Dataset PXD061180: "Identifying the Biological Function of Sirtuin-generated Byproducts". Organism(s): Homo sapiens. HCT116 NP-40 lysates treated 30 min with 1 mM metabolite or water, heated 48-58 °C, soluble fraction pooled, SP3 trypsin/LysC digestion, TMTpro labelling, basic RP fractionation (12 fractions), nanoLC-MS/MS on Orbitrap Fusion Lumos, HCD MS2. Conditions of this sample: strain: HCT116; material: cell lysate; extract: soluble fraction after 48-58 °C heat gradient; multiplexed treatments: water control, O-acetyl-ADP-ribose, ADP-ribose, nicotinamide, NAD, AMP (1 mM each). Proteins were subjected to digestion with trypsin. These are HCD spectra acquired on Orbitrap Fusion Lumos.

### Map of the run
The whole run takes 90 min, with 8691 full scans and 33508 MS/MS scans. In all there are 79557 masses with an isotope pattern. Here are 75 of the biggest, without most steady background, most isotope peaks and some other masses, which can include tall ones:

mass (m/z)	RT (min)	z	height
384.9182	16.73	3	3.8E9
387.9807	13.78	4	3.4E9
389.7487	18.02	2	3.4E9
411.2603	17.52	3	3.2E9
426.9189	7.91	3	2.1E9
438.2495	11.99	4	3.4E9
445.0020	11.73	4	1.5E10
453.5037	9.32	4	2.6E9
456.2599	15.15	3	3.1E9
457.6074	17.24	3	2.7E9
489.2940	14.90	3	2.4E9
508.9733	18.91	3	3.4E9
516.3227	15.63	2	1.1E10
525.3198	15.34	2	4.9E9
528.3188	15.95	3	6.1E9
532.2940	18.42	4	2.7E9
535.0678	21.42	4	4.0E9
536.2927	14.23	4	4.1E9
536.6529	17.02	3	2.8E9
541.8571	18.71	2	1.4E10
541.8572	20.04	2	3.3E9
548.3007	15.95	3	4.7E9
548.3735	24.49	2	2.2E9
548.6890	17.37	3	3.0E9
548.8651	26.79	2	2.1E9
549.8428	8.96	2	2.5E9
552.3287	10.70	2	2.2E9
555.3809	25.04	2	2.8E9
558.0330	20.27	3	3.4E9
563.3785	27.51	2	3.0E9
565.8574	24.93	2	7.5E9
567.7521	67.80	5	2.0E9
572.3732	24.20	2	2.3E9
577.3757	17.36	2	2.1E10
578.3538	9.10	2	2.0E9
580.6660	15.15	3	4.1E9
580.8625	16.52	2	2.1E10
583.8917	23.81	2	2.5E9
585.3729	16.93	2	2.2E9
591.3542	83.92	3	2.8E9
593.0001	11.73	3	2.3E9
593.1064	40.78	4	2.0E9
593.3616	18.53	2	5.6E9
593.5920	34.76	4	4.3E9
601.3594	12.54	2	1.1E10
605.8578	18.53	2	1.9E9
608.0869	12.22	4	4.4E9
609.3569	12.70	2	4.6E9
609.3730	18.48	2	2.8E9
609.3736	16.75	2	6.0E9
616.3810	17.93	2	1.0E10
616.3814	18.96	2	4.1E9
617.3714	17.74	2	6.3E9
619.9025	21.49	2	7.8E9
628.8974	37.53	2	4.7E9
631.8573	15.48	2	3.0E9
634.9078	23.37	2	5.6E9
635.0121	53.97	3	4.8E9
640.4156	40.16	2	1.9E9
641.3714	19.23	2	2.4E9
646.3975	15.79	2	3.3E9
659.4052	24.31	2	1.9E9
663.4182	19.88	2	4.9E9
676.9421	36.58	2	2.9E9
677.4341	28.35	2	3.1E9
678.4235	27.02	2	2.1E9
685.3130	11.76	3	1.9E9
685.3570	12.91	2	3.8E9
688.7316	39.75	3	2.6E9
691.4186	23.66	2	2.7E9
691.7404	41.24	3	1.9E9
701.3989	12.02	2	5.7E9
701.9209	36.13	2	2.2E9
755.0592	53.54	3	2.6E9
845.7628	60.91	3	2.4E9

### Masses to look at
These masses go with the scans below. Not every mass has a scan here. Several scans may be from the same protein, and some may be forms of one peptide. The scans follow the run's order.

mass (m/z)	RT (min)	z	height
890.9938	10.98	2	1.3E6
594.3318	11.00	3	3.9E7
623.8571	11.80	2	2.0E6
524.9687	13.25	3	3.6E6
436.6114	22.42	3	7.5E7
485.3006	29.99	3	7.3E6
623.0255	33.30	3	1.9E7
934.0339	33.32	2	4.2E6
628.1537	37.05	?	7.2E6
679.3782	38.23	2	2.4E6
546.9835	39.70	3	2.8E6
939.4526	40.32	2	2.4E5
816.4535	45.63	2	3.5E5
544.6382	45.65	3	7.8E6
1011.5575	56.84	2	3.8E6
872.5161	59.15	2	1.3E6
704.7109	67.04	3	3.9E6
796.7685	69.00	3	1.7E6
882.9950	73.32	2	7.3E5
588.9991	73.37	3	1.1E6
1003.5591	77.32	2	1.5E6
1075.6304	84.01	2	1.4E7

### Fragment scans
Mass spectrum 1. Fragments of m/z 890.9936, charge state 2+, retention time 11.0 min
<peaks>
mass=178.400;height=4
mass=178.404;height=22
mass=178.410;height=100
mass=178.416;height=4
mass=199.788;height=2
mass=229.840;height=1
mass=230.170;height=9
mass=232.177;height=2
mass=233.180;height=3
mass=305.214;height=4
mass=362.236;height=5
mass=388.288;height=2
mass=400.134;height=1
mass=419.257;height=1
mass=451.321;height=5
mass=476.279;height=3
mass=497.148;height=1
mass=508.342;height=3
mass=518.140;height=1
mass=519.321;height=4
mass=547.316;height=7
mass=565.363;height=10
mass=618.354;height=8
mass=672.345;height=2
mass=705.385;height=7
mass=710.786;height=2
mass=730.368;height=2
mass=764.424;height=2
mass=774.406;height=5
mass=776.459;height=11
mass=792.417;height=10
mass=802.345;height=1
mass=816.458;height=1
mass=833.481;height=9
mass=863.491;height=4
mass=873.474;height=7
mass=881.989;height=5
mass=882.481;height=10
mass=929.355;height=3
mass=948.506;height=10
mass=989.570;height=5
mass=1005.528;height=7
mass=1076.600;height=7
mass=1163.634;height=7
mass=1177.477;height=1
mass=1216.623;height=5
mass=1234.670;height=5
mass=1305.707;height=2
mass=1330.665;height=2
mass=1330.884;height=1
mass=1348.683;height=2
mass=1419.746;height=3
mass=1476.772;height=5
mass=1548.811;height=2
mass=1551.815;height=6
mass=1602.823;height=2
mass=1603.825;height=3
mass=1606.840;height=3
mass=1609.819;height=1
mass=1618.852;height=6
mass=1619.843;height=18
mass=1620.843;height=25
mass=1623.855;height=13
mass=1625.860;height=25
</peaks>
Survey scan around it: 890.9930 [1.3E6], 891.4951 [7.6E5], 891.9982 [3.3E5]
Interpretation: (tmtpro)-GGGAASSVGGPNGGK(tmtpro) [near certain, 99%]
Source protein: Atrophin-1 (ATN1, P54259)
Annotation:
776.459 y5
882.481 parent-NH3^2+
565.363 y3
948.506 b9
792.417 b7
833.481 y6
618.354 b5
873.474 b8-H2O
1005.528 b10
705.385 b6
547.316 b4
1163.634 y10
1076.600 y9
989.570 y8
1216.623 b12
451.321 y1
881.989 parent-H2O^2+
774.406 b7-H2O
1234.670 y11
362.236 b1
519.321 a4
305.214 tag ion
476.279 b3
508.342 y2
1419.746 y14
1330.665 b14
764.424 a7
1305.707 y12
816.458 y6-NH3
419.257 b2

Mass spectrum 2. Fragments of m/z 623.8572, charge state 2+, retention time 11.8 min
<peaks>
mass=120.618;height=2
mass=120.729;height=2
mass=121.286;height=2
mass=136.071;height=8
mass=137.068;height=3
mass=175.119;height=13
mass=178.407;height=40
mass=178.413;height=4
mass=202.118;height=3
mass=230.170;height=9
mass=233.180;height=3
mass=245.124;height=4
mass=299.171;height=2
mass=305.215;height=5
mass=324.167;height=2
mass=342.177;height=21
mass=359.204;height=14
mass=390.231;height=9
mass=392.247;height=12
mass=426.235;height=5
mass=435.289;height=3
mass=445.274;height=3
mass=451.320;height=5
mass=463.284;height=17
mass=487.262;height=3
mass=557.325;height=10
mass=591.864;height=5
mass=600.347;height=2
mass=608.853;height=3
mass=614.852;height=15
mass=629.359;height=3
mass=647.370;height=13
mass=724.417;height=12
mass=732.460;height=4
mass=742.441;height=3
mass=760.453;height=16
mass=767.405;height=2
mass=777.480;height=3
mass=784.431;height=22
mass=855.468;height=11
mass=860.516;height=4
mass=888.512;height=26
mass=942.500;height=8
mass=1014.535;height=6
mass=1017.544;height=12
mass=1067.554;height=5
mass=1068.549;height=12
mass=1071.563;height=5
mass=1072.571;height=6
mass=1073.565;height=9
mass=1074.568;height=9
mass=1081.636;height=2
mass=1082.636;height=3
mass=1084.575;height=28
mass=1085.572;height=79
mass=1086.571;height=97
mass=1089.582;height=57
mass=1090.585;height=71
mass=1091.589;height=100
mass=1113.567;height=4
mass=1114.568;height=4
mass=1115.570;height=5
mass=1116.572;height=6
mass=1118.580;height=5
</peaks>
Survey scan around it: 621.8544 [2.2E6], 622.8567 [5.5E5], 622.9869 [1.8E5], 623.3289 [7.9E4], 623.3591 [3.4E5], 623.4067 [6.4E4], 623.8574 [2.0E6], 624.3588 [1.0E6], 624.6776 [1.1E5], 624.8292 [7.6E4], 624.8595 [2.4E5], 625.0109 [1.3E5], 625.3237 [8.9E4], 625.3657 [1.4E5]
Interpretation: (tmtpro)-SAPSLQPSR [near certain, 99%]
Source protein: Secretory carrier-associated membrane protein 3 (SCAMP3, O14828)
Annotation:
888.512 b6
784.431 y7
342.177 y3-NH3
463.284 b2
760.453 b5
614.852 parent-H2O^2+
359.204 y3
647.370 b4
175.119 y1
392.247 b1
855.468 y8
426.235 internal-PSLQ
305.215 tag ion
732.460 a5
245.124 y2-NH3
860.516 a6
435.289 a2
629.359 b4-H2O
742.441 b5-H2O
487.262 y4
445.274 b2-H2O
767.405 y7-NH3
600.347 y5

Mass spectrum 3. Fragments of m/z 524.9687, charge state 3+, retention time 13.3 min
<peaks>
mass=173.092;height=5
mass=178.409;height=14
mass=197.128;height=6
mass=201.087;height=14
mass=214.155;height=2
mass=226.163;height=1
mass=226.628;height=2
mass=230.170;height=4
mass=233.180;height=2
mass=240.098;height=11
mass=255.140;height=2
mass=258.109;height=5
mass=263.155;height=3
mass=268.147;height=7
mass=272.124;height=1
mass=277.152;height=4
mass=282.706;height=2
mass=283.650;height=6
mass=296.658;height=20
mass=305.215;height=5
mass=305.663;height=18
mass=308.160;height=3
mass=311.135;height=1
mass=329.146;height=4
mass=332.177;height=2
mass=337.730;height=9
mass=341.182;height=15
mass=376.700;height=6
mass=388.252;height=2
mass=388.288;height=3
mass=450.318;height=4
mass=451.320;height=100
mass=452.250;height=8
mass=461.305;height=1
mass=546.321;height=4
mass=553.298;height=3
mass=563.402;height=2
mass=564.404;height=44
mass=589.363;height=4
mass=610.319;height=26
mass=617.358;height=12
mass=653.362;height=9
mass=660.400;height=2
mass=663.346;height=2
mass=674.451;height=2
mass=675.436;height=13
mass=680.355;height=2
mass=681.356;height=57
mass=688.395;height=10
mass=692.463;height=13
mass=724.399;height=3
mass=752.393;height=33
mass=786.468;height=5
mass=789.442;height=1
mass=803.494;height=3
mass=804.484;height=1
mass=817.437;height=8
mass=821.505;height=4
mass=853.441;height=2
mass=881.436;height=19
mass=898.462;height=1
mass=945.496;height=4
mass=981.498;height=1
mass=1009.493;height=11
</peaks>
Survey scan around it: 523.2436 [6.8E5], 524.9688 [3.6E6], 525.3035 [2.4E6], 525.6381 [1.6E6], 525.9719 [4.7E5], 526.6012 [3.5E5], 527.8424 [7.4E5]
Interpretation: (tmtpro)-M(ox)TGAAEQIK(tmtpro) [near certain, 99%]
Source protein: Translationally-controlled tumor protein (TPT1, P13693) (or a close relative)
Annotation:
451.320 y1
681.356 b4
564.404 y2
752.393 b5
610.319 b3
881.436 b6
201.087 internal-AE
675.436 y3-NH3
692.463 y3
617.358 b4-CH4SO
240.098 internal-EQ-H2O
1009.493 b7
688.395 b5-CH4SO
653.362 a4
452.250 b1
817.437 b6-CH4SO
173.092 internal-AE-CO
305.215 tag ion
258.109 internal-EQ
329.146 internal-AEQ
945.496 b7-CH4SO
546.321 b3-CH4SO
821.505 y4
553.298 b2
724.399 a5
803.494 y4-H2O
282.706 y2^2+
853.441 a6
674.451 y3-H2O
663.346 b4-H2O
981.498 a7
804.484 y4-NH3
226.163 y1^2+
311.135 internal-AEQ-H2O
272.124 internal-AAE

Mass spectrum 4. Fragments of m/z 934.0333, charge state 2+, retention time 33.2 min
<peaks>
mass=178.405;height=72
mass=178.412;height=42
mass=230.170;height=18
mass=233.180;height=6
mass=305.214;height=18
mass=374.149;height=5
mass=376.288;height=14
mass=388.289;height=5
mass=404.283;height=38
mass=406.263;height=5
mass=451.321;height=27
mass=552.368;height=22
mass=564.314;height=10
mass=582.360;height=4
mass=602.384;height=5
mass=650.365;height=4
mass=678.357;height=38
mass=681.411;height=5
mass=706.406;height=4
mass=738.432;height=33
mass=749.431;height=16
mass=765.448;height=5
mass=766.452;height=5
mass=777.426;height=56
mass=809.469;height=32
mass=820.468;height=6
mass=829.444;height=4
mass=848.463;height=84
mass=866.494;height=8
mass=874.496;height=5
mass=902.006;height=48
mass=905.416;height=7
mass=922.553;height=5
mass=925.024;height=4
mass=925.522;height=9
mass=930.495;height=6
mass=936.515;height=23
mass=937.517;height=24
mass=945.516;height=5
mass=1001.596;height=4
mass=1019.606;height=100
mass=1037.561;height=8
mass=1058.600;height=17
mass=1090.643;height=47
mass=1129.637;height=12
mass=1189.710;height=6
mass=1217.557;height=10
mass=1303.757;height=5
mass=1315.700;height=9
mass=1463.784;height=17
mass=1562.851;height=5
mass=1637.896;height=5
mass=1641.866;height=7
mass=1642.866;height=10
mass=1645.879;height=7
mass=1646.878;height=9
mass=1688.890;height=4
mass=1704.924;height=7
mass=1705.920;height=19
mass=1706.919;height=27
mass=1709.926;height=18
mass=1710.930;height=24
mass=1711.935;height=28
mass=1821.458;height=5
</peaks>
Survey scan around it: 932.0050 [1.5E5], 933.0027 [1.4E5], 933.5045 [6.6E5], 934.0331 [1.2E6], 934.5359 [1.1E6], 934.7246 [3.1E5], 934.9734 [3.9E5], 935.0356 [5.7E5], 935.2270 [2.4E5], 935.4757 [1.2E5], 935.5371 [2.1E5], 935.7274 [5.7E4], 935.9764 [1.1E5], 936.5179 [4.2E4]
Interpretation: (tmtpro)-VC(cam)NVAPIAGETK(tmtpro) [near certain, 99%]
Source protein: Nucleolar GTP-binding protein 2 (GNL2, Q13823)
Annotation:
1019.606 y7
848.463 b5
777.426 b4
1090.643 y8
678.357 b3
404.283 b1
738.432 y4
809.469 y5
451.321 y1
552.368 y2
305.214 tag ion
1463.784 y11
1058.600 b7
749.431 a4
376.288 a1
1129.637 b8
564.314 b2
925.522 parent-NH3^2+
1315.700 b10
1189.710 y9
820.468 a5
1303.757 y10
922.553 y6
945.516 b6
374.149 internal-C(cam)NV
681.411 y3
925.024 parent-H2O^2+
1001.596 y7-H2O
650.365 a3

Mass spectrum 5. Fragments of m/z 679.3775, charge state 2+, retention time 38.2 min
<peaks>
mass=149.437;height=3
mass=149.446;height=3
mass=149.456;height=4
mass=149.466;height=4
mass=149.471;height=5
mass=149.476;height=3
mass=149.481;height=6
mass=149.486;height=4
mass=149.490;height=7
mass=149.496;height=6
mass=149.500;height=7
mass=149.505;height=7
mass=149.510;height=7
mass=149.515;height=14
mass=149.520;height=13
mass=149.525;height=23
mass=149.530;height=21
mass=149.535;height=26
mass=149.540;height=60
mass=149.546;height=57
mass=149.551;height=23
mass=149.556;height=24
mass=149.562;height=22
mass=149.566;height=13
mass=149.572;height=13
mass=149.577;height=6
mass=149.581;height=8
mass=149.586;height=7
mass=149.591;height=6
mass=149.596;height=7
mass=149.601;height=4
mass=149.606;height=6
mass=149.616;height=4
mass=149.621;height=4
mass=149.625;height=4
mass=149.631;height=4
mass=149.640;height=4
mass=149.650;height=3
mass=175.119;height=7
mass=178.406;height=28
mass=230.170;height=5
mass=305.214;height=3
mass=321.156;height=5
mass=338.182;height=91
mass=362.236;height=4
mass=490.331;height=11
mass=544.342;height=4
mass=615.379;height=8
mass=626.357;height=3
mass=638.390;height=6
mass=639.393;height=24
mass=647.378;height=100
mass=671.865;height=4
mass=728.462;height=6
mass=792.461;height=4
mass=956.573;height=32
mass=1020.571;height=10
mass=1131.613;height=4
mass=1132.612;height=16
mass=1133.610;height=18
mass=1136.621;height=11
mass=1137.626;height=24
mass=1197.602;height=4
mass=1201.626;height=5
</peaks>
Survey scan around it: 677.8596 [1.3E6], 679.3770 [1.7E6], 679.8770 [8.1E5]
Interpretation: (tmtpro)-GM(ox)VALLDYR [toss-up, 45%]
Source protein: Translationally-controlled tumor protein (TPT1, P13693), if the peptide is right
Annotation:
647.378 parent-CH4SO^2+
338.182 y2
956.573 b7-CH4SO
1020.571 b7
615.379 b4-CH4SO
175.119 y1
728.462 b5-CH4SO
321.156 y2-NH3
544.342 b3-CH4SO
362.236 b1
792.461 b5
305.214 tag ion

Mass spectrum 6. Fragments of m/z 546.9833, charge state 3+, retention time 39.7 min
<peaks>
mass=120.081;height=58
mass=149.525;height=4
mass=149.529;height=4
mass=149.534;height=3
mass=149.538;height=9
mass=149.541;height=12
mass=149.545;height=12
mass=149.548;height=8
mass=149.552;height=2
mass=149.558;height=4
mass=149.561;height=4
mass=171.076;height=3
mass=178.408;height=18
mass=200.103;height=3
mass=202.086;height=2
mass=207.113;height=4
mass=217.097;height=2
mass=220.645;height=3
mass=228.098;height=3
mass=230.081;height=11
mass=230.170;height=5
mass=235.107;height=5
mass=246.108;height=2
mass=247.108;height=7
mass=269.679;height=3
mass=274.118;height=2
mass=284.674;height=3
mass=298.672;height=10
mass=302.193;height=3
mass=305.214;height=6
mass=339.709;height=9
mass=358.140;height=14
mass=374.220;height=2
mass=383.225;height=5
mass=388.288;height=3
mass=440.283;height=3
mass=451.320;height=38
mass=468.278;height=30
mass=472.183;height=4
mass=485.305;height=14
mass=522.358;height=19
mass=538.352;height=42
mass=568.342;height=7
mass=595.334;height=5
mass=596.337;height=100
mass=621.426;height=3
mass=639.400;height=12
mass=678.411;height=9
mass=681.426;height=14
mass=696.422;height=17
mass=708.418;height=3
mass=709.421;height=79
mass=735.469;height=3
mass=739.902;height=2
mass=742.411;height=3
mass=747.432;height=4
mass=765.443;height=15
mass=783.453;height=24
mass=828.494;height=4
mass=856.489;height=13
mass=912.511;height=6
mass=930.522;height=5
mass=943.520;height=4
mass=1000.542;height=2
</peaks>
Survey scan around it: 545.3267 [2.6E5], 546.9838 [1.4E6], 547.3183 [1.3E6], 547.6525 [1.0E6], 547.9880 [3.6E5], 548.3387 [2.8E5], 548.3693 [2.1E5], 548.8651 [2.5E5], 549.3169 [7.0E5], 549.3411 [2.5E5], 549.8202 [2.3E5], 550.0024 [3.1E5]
Interpretation: (tmtpro)-YQIFSGTSK(tmtpro) [near certain, 99%]
Source protein: N-myc-interactor (NMI, Q13287)
Annotation:
596.337 b2
709.421 b3
120.081 immonium F
538.352 y2
451.320 y1
468.278 b1
783.453 y5
696.422 y4
765.443 y5-H2O
681.426 a3
856.489 b4
639.400 y3
339.709 y4-H2O^2+
678.411 y4-H2O
568.342 a2
305.214 tag ion
912.511 y6-H2O
235.107 internal-FS
383.225 y5-H2O^2+
930.522 y6
943.520 b5
207.113 internal-FS-CO
828.494 a4
228.098 internal-SGT-H2O
269.679 y2^2+
440.283 a1
217.097 internal-FS-H2O
1000.542 b6
246.108 internal-SGT

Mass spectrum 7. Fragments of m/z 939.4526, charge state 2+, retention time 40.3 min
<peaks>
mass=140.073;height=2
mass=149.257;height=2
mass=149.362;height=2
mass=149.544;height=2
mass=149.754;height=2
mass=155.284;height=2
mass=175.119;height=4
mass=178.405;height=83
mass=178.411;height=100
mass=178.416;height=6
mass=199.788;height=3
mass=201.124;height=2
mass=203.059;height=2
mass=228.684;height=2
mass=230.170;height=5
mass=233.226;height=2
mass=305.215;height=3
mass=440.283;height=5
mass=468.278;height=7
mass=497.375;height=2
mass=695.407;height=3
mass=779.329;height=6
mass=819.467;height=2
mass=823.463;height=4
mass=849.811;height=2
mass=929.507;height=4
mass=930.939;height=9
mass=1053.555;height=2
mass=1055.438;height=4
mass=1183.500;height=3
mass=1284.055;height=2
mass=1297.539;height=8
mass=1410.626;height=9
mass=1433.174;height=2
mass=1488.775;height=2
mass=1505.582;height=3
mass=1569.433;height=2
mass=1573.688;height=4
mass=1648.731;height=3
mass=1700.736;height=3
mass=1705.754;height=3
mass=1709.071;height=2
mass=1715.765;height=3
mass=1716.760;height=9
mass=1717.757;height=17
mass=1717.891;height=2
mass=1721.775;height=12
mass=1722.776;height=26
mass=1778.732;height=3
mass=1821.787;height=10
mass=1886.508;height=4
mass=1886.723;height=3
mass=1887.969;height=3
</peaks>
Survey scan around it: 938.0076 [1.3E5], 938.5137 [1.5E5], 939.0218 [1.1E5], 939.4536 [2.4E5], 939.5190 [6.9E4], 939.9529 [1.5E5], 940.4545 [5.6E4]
Interpretation: (tmtpro)-YLNQFENC(cam)C(cam)GLR [near certain, 99%]
Source protein: Inhibitor of nuclear factor kappa-B kinase subunit beta (IKBKB, O14920)
Annotation:
1410.626 y11
930.939 parent-NH3^2+
1297.539 y10
468.278 b1
779.329 y6
440.283 a1
1055.438 y8
175.119 y1
1573.688 b10-NH3
823.463 b4
1183.500 y9
305.215 tag ion
695.407 b3

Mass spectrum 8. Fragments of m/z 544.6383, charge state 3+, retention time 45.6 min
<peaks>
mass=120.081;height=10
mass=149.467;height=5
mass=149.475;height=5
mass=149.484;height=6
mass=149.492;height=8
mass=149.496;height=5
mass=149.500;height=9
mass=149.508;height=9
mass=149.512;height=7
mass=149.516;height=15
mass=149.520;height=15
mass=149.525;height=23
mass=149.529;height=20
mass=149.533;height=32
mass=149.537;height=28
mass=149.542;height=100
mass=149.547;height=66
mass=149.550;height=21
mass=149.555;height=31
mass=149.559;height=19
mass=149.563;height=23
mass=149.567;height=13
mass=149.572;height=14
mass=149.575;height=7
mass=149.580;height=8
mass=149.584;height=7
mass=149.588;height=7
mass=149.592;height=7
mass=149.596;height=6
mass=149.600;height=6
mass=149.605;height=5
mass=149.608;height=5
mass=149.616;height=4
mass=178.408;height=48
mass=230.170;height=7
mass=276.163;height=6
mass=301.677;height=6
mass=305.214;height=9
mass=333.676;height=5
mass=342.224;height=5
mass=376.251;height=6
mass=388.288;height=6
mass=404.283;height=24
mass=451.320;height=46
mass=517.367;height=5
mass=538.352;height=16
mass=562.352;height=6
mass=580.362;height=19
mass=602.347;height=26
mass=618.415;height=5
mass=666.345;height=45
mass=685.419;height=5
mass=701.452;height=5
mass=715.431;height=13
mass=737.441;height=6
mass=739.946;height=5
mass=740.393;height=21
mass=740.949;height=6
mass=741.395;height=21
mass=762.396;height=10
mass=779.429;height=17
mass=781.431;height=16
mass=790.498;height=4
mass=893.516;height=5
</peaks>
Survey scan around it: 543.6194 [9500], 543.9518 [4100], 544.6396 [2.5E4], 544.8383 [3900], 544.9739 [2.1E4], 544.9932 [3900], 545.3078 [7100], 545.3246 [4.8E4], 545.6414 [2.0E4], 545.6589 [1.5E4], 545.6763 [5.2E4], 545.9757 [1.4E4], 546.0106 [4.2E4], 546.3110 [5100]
Interpretation: (tmtpro)-VM(ox)DLIC(cam)EK(tmtpro) [near certain, 99%]
Source protein: Ankyrin repeat and MYND domain-containing protein 2 (ANKMY2, Q8IV38)
Annotation:
451.320 y1
666.345 b3
602.347 b3-CH4SO
404.283 b1
740.393 y3
580.362 y2
779.429 b4
715.431 b4-CH4SO
305.214 tag ion
562.352 y2-H2O

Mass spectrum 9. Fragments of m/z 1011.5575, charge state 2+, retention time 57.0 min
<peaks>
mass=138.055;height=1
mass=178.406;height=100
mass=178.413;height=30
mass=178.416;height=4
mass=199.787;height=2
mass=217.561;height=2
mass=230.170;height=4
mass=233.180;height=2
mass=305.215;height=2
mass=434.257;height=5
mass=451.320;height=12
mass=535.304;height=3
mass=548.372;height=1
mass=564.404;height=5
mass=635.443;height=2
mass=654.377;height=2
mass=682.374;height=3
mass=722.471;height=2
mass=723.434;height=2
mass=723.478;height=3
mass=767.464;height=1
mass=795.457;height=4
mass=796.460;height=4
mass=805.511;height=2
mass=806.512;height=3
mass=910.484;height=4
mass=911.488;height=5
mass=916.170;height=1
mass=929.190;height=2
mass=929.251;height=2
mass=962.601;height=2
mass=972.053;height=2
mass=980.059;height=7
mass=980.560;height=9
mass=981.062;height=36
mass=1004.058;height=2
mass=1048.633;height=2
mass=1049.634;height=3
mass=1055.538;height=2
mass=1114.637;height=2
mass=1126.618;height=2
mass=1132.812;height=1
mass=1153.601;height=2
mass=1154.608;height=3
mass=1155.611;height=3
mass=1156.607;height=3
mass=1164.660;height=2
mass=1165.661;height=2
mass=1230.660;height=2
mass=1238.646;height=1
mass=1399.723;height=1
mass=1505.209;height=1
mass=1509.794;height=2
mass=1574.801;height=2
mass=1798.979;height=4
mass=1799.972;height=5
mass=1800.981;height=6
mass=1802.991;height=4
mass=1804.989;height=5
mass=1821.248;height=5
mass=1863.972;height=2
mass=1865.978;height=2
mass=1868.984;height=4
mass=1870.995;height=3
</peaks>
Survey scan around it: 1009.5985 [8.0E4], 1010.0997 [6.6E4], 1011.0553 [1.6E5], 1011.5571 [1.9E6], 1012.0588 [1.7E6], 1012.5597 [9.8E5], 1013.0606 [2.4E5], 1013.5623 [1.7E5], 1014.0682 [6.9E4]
Interpretation: (tmtpro)-ETFIDSGVM(ox)SAIK(tmtpro) [very likely, 90%]
Source protein: Protein IWS1 homolog (IWS1, Q96ST2)
Annotation:
451.320 y1
434.257 b1
564.404 y2
910.484 b5
795.457 b4
535.304 b2
682.374 b3
805.511 y5-CH4SO
722.471 y4
305.215 tag ion
1048.633 y8-CH4SO
654.377 a3
1153.601 b8
635.443 y3
767.464 a4

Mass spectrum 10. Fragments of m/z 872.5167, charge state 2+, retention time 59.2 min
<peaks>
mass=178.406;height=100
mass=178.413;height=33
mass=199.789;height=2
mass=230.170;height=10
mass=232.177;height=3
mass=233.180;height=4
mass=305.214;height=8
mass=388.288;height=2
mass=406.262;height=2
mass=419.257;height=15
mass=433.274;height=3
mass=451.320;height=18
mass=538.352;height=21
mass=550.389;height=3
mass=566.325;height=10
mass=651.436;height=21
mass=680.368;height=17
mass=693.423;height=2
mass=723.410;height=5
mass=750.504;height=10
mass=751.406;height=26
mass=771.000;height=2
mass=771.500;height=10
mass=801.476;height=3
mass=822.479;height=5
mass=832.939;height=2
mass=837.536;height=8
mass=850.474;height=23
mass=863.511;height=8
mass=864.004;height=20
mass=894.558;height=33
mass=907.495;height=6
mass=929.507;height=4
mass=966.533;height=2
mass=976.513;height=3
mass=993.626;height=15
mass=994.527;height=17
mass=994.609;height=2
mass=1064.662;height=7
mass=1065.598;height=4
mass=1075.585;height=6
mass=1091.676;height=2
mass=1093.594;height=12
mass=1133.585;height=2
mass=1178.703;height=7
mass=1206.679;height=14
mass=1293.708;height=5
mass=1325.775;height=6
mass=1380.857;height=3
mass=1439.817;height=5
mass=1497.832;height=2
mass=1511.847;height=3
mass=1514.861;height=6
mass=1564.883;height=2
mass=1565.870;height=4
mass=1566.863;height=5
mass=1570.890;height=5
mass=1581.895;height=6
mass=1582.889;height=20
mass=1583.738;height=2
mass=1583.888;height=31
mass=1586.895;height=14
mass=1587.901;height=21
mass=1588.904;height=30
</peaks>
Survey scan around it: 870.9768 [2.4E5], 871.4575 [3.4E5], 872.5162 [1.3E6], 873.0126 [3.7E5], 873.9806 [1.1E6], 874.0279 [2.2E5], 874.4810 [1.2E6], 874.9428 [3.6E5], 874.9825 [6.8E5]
Interpretation: (tmtpro)-NFNAVGSVLSK(tmtpro) [near certain, 99%]
Source protein: Vacuolar protein sorting-associated protein 33A (VPS33A, Q96AX1)
Annotation:
894.558 y6
751.406 b4
850.474 b5
651.436 y3
538.352 y2
864.004 parent-NH3^2+
451.320 y1
680.368 b3
994.527 b7
993.626 y7
419.257 b1
1206.679 b9
1093.594 b8
750.504 y4
566.325 b2
305.214 tag ion
837.536 y5
863.511 parent-H2O^2+
1178.703 y9
1064.662 y8
1075.585 b8-H2O
907.495 b6
1325.775 y10
822.479 a5
723.410 a4
1293.708 b10
1065.598 a8
976.513 b7-H2O
966.533 a7

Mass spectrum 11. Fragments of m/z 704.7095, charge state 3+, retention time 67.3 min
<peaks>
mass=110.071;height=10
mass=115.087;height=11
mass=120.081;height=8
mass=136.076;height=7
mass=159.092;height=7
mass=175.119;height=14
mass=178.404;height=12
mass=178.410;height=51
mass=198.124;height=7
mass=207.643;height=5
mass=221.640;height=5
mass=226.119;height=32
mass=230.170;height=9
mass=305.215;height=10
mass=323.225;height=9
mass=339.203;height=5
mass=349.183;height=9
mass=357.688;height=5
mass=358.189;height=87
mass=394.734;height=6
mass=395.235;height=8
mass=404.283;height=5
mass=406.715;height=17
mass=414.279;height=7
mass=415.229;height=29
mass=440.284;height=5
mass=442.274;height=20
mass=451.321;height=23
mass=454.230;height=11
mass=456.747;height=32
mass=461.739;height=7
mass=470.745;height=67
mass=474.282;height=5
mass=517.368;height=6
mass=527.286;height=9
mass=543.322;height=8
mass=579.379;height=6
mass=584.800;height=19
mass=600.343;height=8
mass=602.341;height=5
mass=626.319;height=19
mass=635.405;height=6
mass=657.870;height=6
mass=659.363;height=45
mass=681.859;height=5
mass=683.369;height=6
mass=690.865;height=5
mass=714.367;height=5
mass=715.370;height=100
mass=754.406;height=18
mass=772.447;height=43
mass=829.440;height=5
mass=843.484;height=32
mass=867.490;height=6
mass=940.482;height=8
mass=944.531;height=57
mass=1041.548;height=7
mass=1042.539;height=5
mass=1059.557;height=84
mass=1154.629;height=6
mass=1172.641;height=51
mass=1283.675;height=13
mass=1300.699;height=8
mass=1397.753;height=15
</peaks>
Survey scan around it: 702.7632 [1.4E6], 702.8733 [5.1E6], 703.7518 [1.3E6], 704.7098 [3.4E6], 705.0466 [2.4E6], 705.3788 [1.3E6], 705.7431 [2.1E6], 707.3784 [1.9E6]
Interpretation: (tmtpro)-HTGDPQLDTAIGQWLR [near certain, 99%]
Source protein: Glucose 1,6-bisphosphate synthase (PGM2L1, Q6PCE3)
Annotation:
715.370 b4
358.189 b4^2+
1059.557 y9
470.745 b6^2+
944.531 y8
1172.641 y10
659.363 y5
772.447 y6
843.484 y7
226.119 internal-PQ
442.274 b1
626.319 b9-H2O^2+
584.800 b8^2+
406.715 b5^2+
1397.753 y12
175.119 y1
1283.675 y11-NH3
454.230 internal-DPQL
110.071 immonium H
305.215 tag ion
527.286 b7^2+
349.183 b4-H2O^2+
1300.699 y11
940.482 b6
600.343 b3
543.322 b2
159.092 immonium W
1041.548 y9-H2O
461.739 b6-H2O^2+
414.279 a1
198.124 internal-PQ-CO
1154.629 y10-H2O
474.282 y3
602.341 y4
221.640 b1^2+
339.203 internal-PQL
690.865 y12-NH3^2+
1042.539 y9-NH3

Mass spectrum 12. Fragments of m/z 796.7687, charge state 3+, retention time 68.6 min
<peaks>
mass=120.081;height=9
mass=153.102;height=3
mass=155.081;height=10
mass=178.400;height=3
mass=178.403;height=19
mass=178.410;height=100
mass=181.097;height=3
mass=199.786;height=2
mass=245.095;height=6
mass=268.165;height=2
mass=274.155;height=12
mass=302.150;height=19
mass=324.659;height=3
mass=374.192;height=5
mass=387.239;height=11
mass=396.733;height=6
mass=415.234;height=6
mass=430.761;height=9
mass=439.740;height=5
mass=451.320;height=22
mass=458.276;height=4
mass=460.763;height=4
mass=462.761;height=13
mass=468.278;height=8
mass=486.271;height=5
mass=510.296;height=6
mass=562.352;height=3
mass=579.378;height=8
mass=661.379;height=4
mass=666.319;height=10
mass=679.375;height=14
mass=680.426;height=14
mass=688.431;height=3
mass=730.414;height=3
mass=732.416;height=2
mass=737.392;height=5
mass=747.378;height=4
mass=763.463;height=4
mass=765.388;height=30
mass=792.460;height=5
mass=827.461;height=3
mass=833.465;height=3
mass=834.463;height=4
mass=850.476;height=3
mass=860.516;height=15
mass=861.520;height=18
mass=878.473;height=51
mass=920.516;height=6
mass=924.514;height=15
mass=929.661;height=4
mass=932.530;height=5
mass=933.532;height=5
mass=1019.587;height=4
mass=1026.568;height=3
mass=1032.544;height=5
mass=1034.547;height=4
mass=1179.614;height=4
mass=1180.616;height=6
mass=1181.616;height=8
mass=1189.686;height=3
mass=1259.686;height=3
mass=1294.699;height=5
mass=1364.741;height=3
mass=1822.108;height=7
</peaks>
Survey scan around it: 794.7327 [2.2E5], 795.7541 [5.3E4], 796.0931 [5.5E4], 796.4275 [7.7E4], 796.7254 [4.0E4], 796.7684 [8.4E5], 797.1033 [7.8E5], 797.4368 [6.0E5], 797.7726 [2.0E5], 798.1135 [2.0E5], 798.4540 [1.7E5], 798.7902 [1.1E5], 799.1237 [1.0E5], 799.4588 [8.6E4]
Interpretation: (tmtpro)-C(cam)NSVLPGFIATPM(ox)TQK(tmtpro) [near certain, 99%]
Source protein: (3R)-3-hydroxyacyl-CoA dehydrogenase (HSD17B8, Q92506)
Annotation:
878.473 b5
765.388 b4
451.320 y1
302.150 internal-PGF
924.514 y5
860.516 y5-CH4SO
680.426 y3
462.761 y5^2+
666.319 b3
430.761 y5-CH4SO^2+
120.081 immonium F
579.378 y2
415.234 internal-LPGF
1180.616 b8 isotope
486.271 internal-PGFIA
1032.544 b7
737.392 a4
1179.614 b8
747.378 b4-H2O
763.463 y4-CH4SO
827.461 y4
850.476 a5
562.352 y2-NH3
268.165 internal-LPG

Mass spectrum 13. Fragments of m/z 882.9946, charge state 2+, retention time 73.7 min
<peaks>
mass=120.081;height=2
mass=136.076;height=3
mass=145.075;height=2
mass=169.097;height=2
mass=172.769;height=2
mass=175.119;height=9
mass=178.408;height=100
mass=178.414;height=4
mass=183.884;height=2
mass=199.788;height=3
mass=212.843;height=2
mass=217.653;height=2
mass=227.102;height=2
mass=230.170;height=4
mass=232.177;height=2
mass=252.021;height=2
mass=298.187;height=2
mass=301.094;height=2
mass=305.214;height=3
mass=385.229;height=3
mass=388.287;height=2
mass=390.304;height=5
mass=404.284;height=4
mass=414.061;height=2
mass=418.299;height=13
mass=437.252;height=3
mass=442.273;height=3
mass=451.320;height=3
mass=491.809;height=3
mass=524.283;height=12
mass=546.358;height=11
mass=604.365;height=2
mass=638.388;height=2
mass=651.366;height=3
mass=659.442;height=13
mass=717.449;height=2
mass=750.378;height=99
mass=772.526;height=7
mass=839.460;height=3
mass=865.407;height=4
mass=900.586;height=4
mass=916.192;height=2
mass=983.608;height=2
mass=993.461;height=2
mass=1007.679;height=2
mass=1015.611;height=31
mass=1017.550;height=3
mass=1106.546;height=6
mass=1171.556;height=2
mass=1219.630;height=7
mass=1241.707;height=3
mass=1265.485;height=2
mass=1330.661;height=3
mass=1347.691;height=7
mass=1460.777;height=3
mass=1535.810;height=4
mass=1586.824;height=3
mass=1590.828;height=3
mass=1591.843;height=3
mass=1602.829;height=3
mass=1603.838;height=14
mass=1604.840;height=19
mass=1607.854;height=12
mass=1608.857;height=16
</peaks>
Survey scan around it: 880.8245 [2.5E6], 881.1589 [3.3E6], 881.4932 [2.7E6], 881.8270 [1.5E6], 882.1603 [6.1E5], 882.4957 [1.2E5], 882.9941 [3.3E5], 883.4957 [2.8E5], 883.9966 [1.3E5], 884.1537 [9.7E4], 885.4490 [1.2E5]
Interpretation: (tmtpro)-LQLLQDPESYVR [near certain, 99%]
Source protein: Integrator complex assembly factor BRAT1 (BRAT1, Q6PJG6)
Annotation:
750.378 y6
1015.611 b6
659.442 b3
418.299 b1
524.283 y4
546.358 b2
175.119 y1
772.526 b4
1347.691 y11
1219.630 y10
1106.546 y9
390.304 a1
900.586 b5
865.407 y7
305.214 tag ion
136.076 immonium Y
1330.661 y11-NH3
437.252 y3
1241.707 b8
993.461 y8
227.102 internal-PE

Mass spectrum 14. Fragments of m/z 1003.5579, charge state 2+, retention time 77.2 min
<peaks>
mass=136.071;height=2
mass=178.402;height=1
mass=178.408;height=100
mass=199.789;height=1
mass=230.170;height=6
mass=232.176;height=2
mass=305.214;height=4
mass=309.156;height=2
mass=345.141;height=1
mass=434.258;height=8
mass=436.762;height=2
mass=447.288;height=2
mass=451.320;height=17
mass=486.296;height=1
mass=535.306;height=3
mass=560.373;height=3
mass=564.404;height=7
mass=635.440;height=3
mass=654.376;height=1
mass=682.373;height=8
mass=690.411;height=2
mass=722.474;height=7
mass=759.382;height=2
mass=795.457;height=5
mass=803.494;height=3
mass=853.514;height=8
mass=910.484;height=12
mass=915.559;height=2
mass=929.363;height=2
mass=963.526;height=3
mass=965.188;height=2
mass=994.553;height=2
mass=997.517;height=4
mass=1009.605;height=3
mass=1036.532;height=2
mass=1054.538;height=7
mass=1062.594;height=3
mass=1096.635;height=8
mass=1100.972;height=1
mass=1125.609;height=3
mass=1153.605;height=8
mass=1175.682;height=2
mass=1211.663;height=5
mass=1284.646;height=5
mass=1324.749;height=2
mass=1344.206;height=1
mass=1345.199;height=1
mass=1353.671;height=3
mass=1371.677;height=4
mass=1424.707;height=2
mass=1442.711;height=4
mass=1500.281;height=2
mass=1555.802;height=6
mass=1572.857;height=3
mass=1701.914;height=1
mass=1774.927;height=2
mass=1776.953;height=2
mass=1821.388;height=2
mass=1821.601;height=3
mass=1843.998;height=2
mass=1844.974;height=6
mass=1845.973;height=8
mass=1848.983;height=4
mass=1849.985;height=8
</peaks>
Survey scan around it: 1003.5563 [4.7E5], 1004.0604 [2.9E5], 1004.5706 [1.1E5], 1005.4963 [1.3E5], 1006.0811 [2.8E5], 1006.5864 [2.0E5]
Against scan 9, this peptide measures about 16.00 Da lighter. The peaks in common include scan 9's b3, b4, b5, b8, y1, y2, y3 and y4.
Interpretation: (tmtpro)-ETFIDSGVMSAIK(tmtpro) [near certain, 99%]
Source protein: Protein IWS1 homolog (IWS1, Q96ST2)
Annotation:
451.320 y1
910.484 b5
1153.605 b8
682.373 b3
853.514 y5
1096.635 y8
434.258 b1
564.404 y2
722.474 y4
1054.538 b7
1555.802 b12
795.457 b4
1284.646 b9
1211.663 y9
997.517 b6
1371.677 b10
305.214 tag ion
1442.711 b11
1009.605 y7
535.306 b2
1353.671 b10-H2O
635.440 y3
1572.857 y12
1125.609 a8
1424.707 b11-H2O
1324.749 y10
994.553 parent-H2O^2+
1036.532 b7-H2O
654.376 a3

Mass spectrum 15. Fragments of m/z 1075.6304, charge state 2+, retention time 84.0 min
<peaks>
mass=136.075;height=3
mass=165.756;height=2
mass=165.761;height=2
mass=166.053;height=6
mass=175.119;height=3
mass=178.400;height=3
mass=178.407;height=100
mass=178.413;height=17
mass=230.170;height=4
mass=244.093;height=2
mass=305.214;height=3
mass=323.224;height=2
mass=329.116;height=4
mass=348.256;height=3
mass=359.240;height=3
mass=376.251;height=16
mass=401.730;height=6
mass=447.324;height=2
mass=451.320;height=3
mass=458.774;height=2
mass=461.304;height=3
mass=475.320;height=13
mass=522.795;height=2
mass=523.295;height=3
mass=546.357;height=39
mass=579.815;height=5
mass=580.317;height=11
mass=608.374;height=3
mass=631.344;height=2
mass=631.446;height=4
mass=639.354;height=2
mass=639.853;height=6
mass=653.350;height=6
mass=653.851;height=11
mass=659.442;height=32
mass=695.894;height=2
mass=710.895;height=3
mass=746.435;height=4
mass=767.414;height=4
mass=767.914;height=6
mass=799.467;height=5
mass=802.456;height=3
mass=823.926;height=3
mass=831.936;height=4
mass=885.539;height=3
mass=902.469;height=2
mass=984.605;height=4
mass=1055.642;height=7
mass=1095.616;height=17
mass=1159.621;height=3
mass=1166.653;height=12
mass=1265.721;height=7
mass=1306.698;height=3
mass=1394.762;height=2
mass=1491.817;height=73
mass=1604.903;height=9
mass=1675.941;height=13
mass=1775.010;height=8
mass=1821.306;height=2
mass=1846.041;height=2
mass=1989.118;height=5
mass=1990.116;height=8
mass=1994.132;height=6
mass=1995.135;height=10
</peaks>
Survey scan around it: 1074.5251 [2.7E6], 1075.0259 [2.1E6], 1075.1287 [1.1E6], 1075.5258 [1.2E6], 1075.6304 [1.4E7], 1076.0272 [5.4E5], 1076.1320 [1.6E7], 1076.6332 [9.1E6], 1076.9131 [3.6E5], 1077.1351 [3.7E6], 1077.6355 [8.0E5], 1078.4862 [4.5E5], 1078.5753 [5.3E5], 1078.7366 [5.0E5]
Interpretation: (tmtpro)-AVALPEVAPAQPLTEALR [near certain, 99%]
Source protein: Integrator complex assembly factor BRAT1 (BRAT1, Q6PJG6)
Annotation:
1491.817 y14
546.357 b3
659.442 b4
1095.616 y10
376.251 b1
1675.941 y16
475.320 b2
1166.653 y11
1604.903 y15
1775.010 y17
1055.642 b8
1265.721 y12
799.467 y7
984.605 b7
631.446 a4
885.539 b6
348.256 a1
175.119 y1
359.240 y3
305.214 tag ion
447.324 a2
1846.041 b16-NH3
1394.762 y13

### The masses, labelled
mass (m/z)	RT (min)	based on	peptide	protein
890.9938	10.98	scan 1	(tmtpro)-GGGAASSVGGPNGGK(tmtpro)	ATN1
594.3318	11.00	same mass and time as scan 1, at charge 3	(tmtpro)-GGGAASSVGGPNGGK(tmtpro)	ATN1
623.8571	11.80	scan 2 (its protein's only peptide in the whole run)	(tmtpro)-SAPSLQPSR	SCAMP3 (rests on one peptide)
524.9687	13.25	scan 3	(tmtpro)-M(ox)TGAAEQIK(tmtpro)	TPT1 (or a close relative)
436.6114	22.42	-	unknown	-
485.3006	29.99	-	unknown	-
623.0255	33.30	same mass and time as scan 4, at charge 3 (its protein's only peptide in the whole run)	(tmtpro)-VC(cam)NVAPIAGETK(tmtpro)	GNL2 (rests on one peptide)
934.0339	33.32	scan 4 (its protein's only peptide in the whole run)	(tmtpro)-VC(cam)NVAPIAGETK(tmtpro)	GNL2 (rests on one peptide)
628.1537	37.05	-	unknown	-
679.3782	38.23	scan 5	(tmtpro)-GM(ox)VALLDYR (only a guess)	TPT1, if the peptide is right
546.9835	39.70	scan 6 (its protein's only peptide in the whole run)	(tmtpro)-YQIFSGTSK(tmtpro)	NMI (rests on one peptide)
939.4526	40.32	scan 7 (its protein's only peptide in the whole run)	(tmtpro)-YLNQFENC(cam)C(cam)GLR	IKBKB (rests on one peptide)
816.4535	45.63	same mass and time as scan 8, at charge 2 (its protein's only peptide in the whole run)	(tmtpro)-VM(ox)DLIC(cam)EK(tmtpro)	ANKMY2 (rests on one peptide)
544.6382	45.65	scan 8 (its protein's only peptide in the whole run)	(tmtpro)-VM(ox)DLIC(cam)EK(tmtpro)	ANKMY2 (rests on one peptide)
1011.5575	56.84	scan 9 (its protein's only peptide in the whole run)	(tmtpro)-ETFIDSGVM(ox)SAIK(tmtpro)	IWS1 (rests on one peptide)
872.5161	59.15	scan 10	(tmtpro)-NFNAVGSVLSK(tmtpro)	VPS33A
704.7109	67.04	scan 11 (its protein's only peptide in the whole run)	(tmtpro)-HTGDPQLDTAIGQWLR	PGM2L1 (rests on one peptide)
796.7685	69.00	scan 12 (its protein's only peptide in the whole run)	(tmtpro)-C(cam)NSVLPGFIATPM(ox)TQK(tmtpro)	HSD17B8 (rests on one peptide)
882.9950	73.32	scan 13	(tmtpro)-LQLLQDPESYVR	BRAT1
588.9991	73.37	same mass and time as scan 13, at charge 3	(tmtpro)-LQLLQDPESYVR	BRAT1
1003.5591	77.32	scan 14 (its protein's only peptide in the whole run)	(tmtpro)-ETFIDSGVMSAIK(tmtpro)	IWS1 (rests on one peptide)
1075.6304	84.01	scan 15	(tmtpro)-AVALPEVAPAQPLTEALR	BRAT1

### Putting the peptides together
- Scans 13 and 15: 2 peptides of Integrator complex assembly factor BRAT1 (BRAT1, Q6PJG6). These scans cover residues 551-562 and 676-693 of its 821 residues.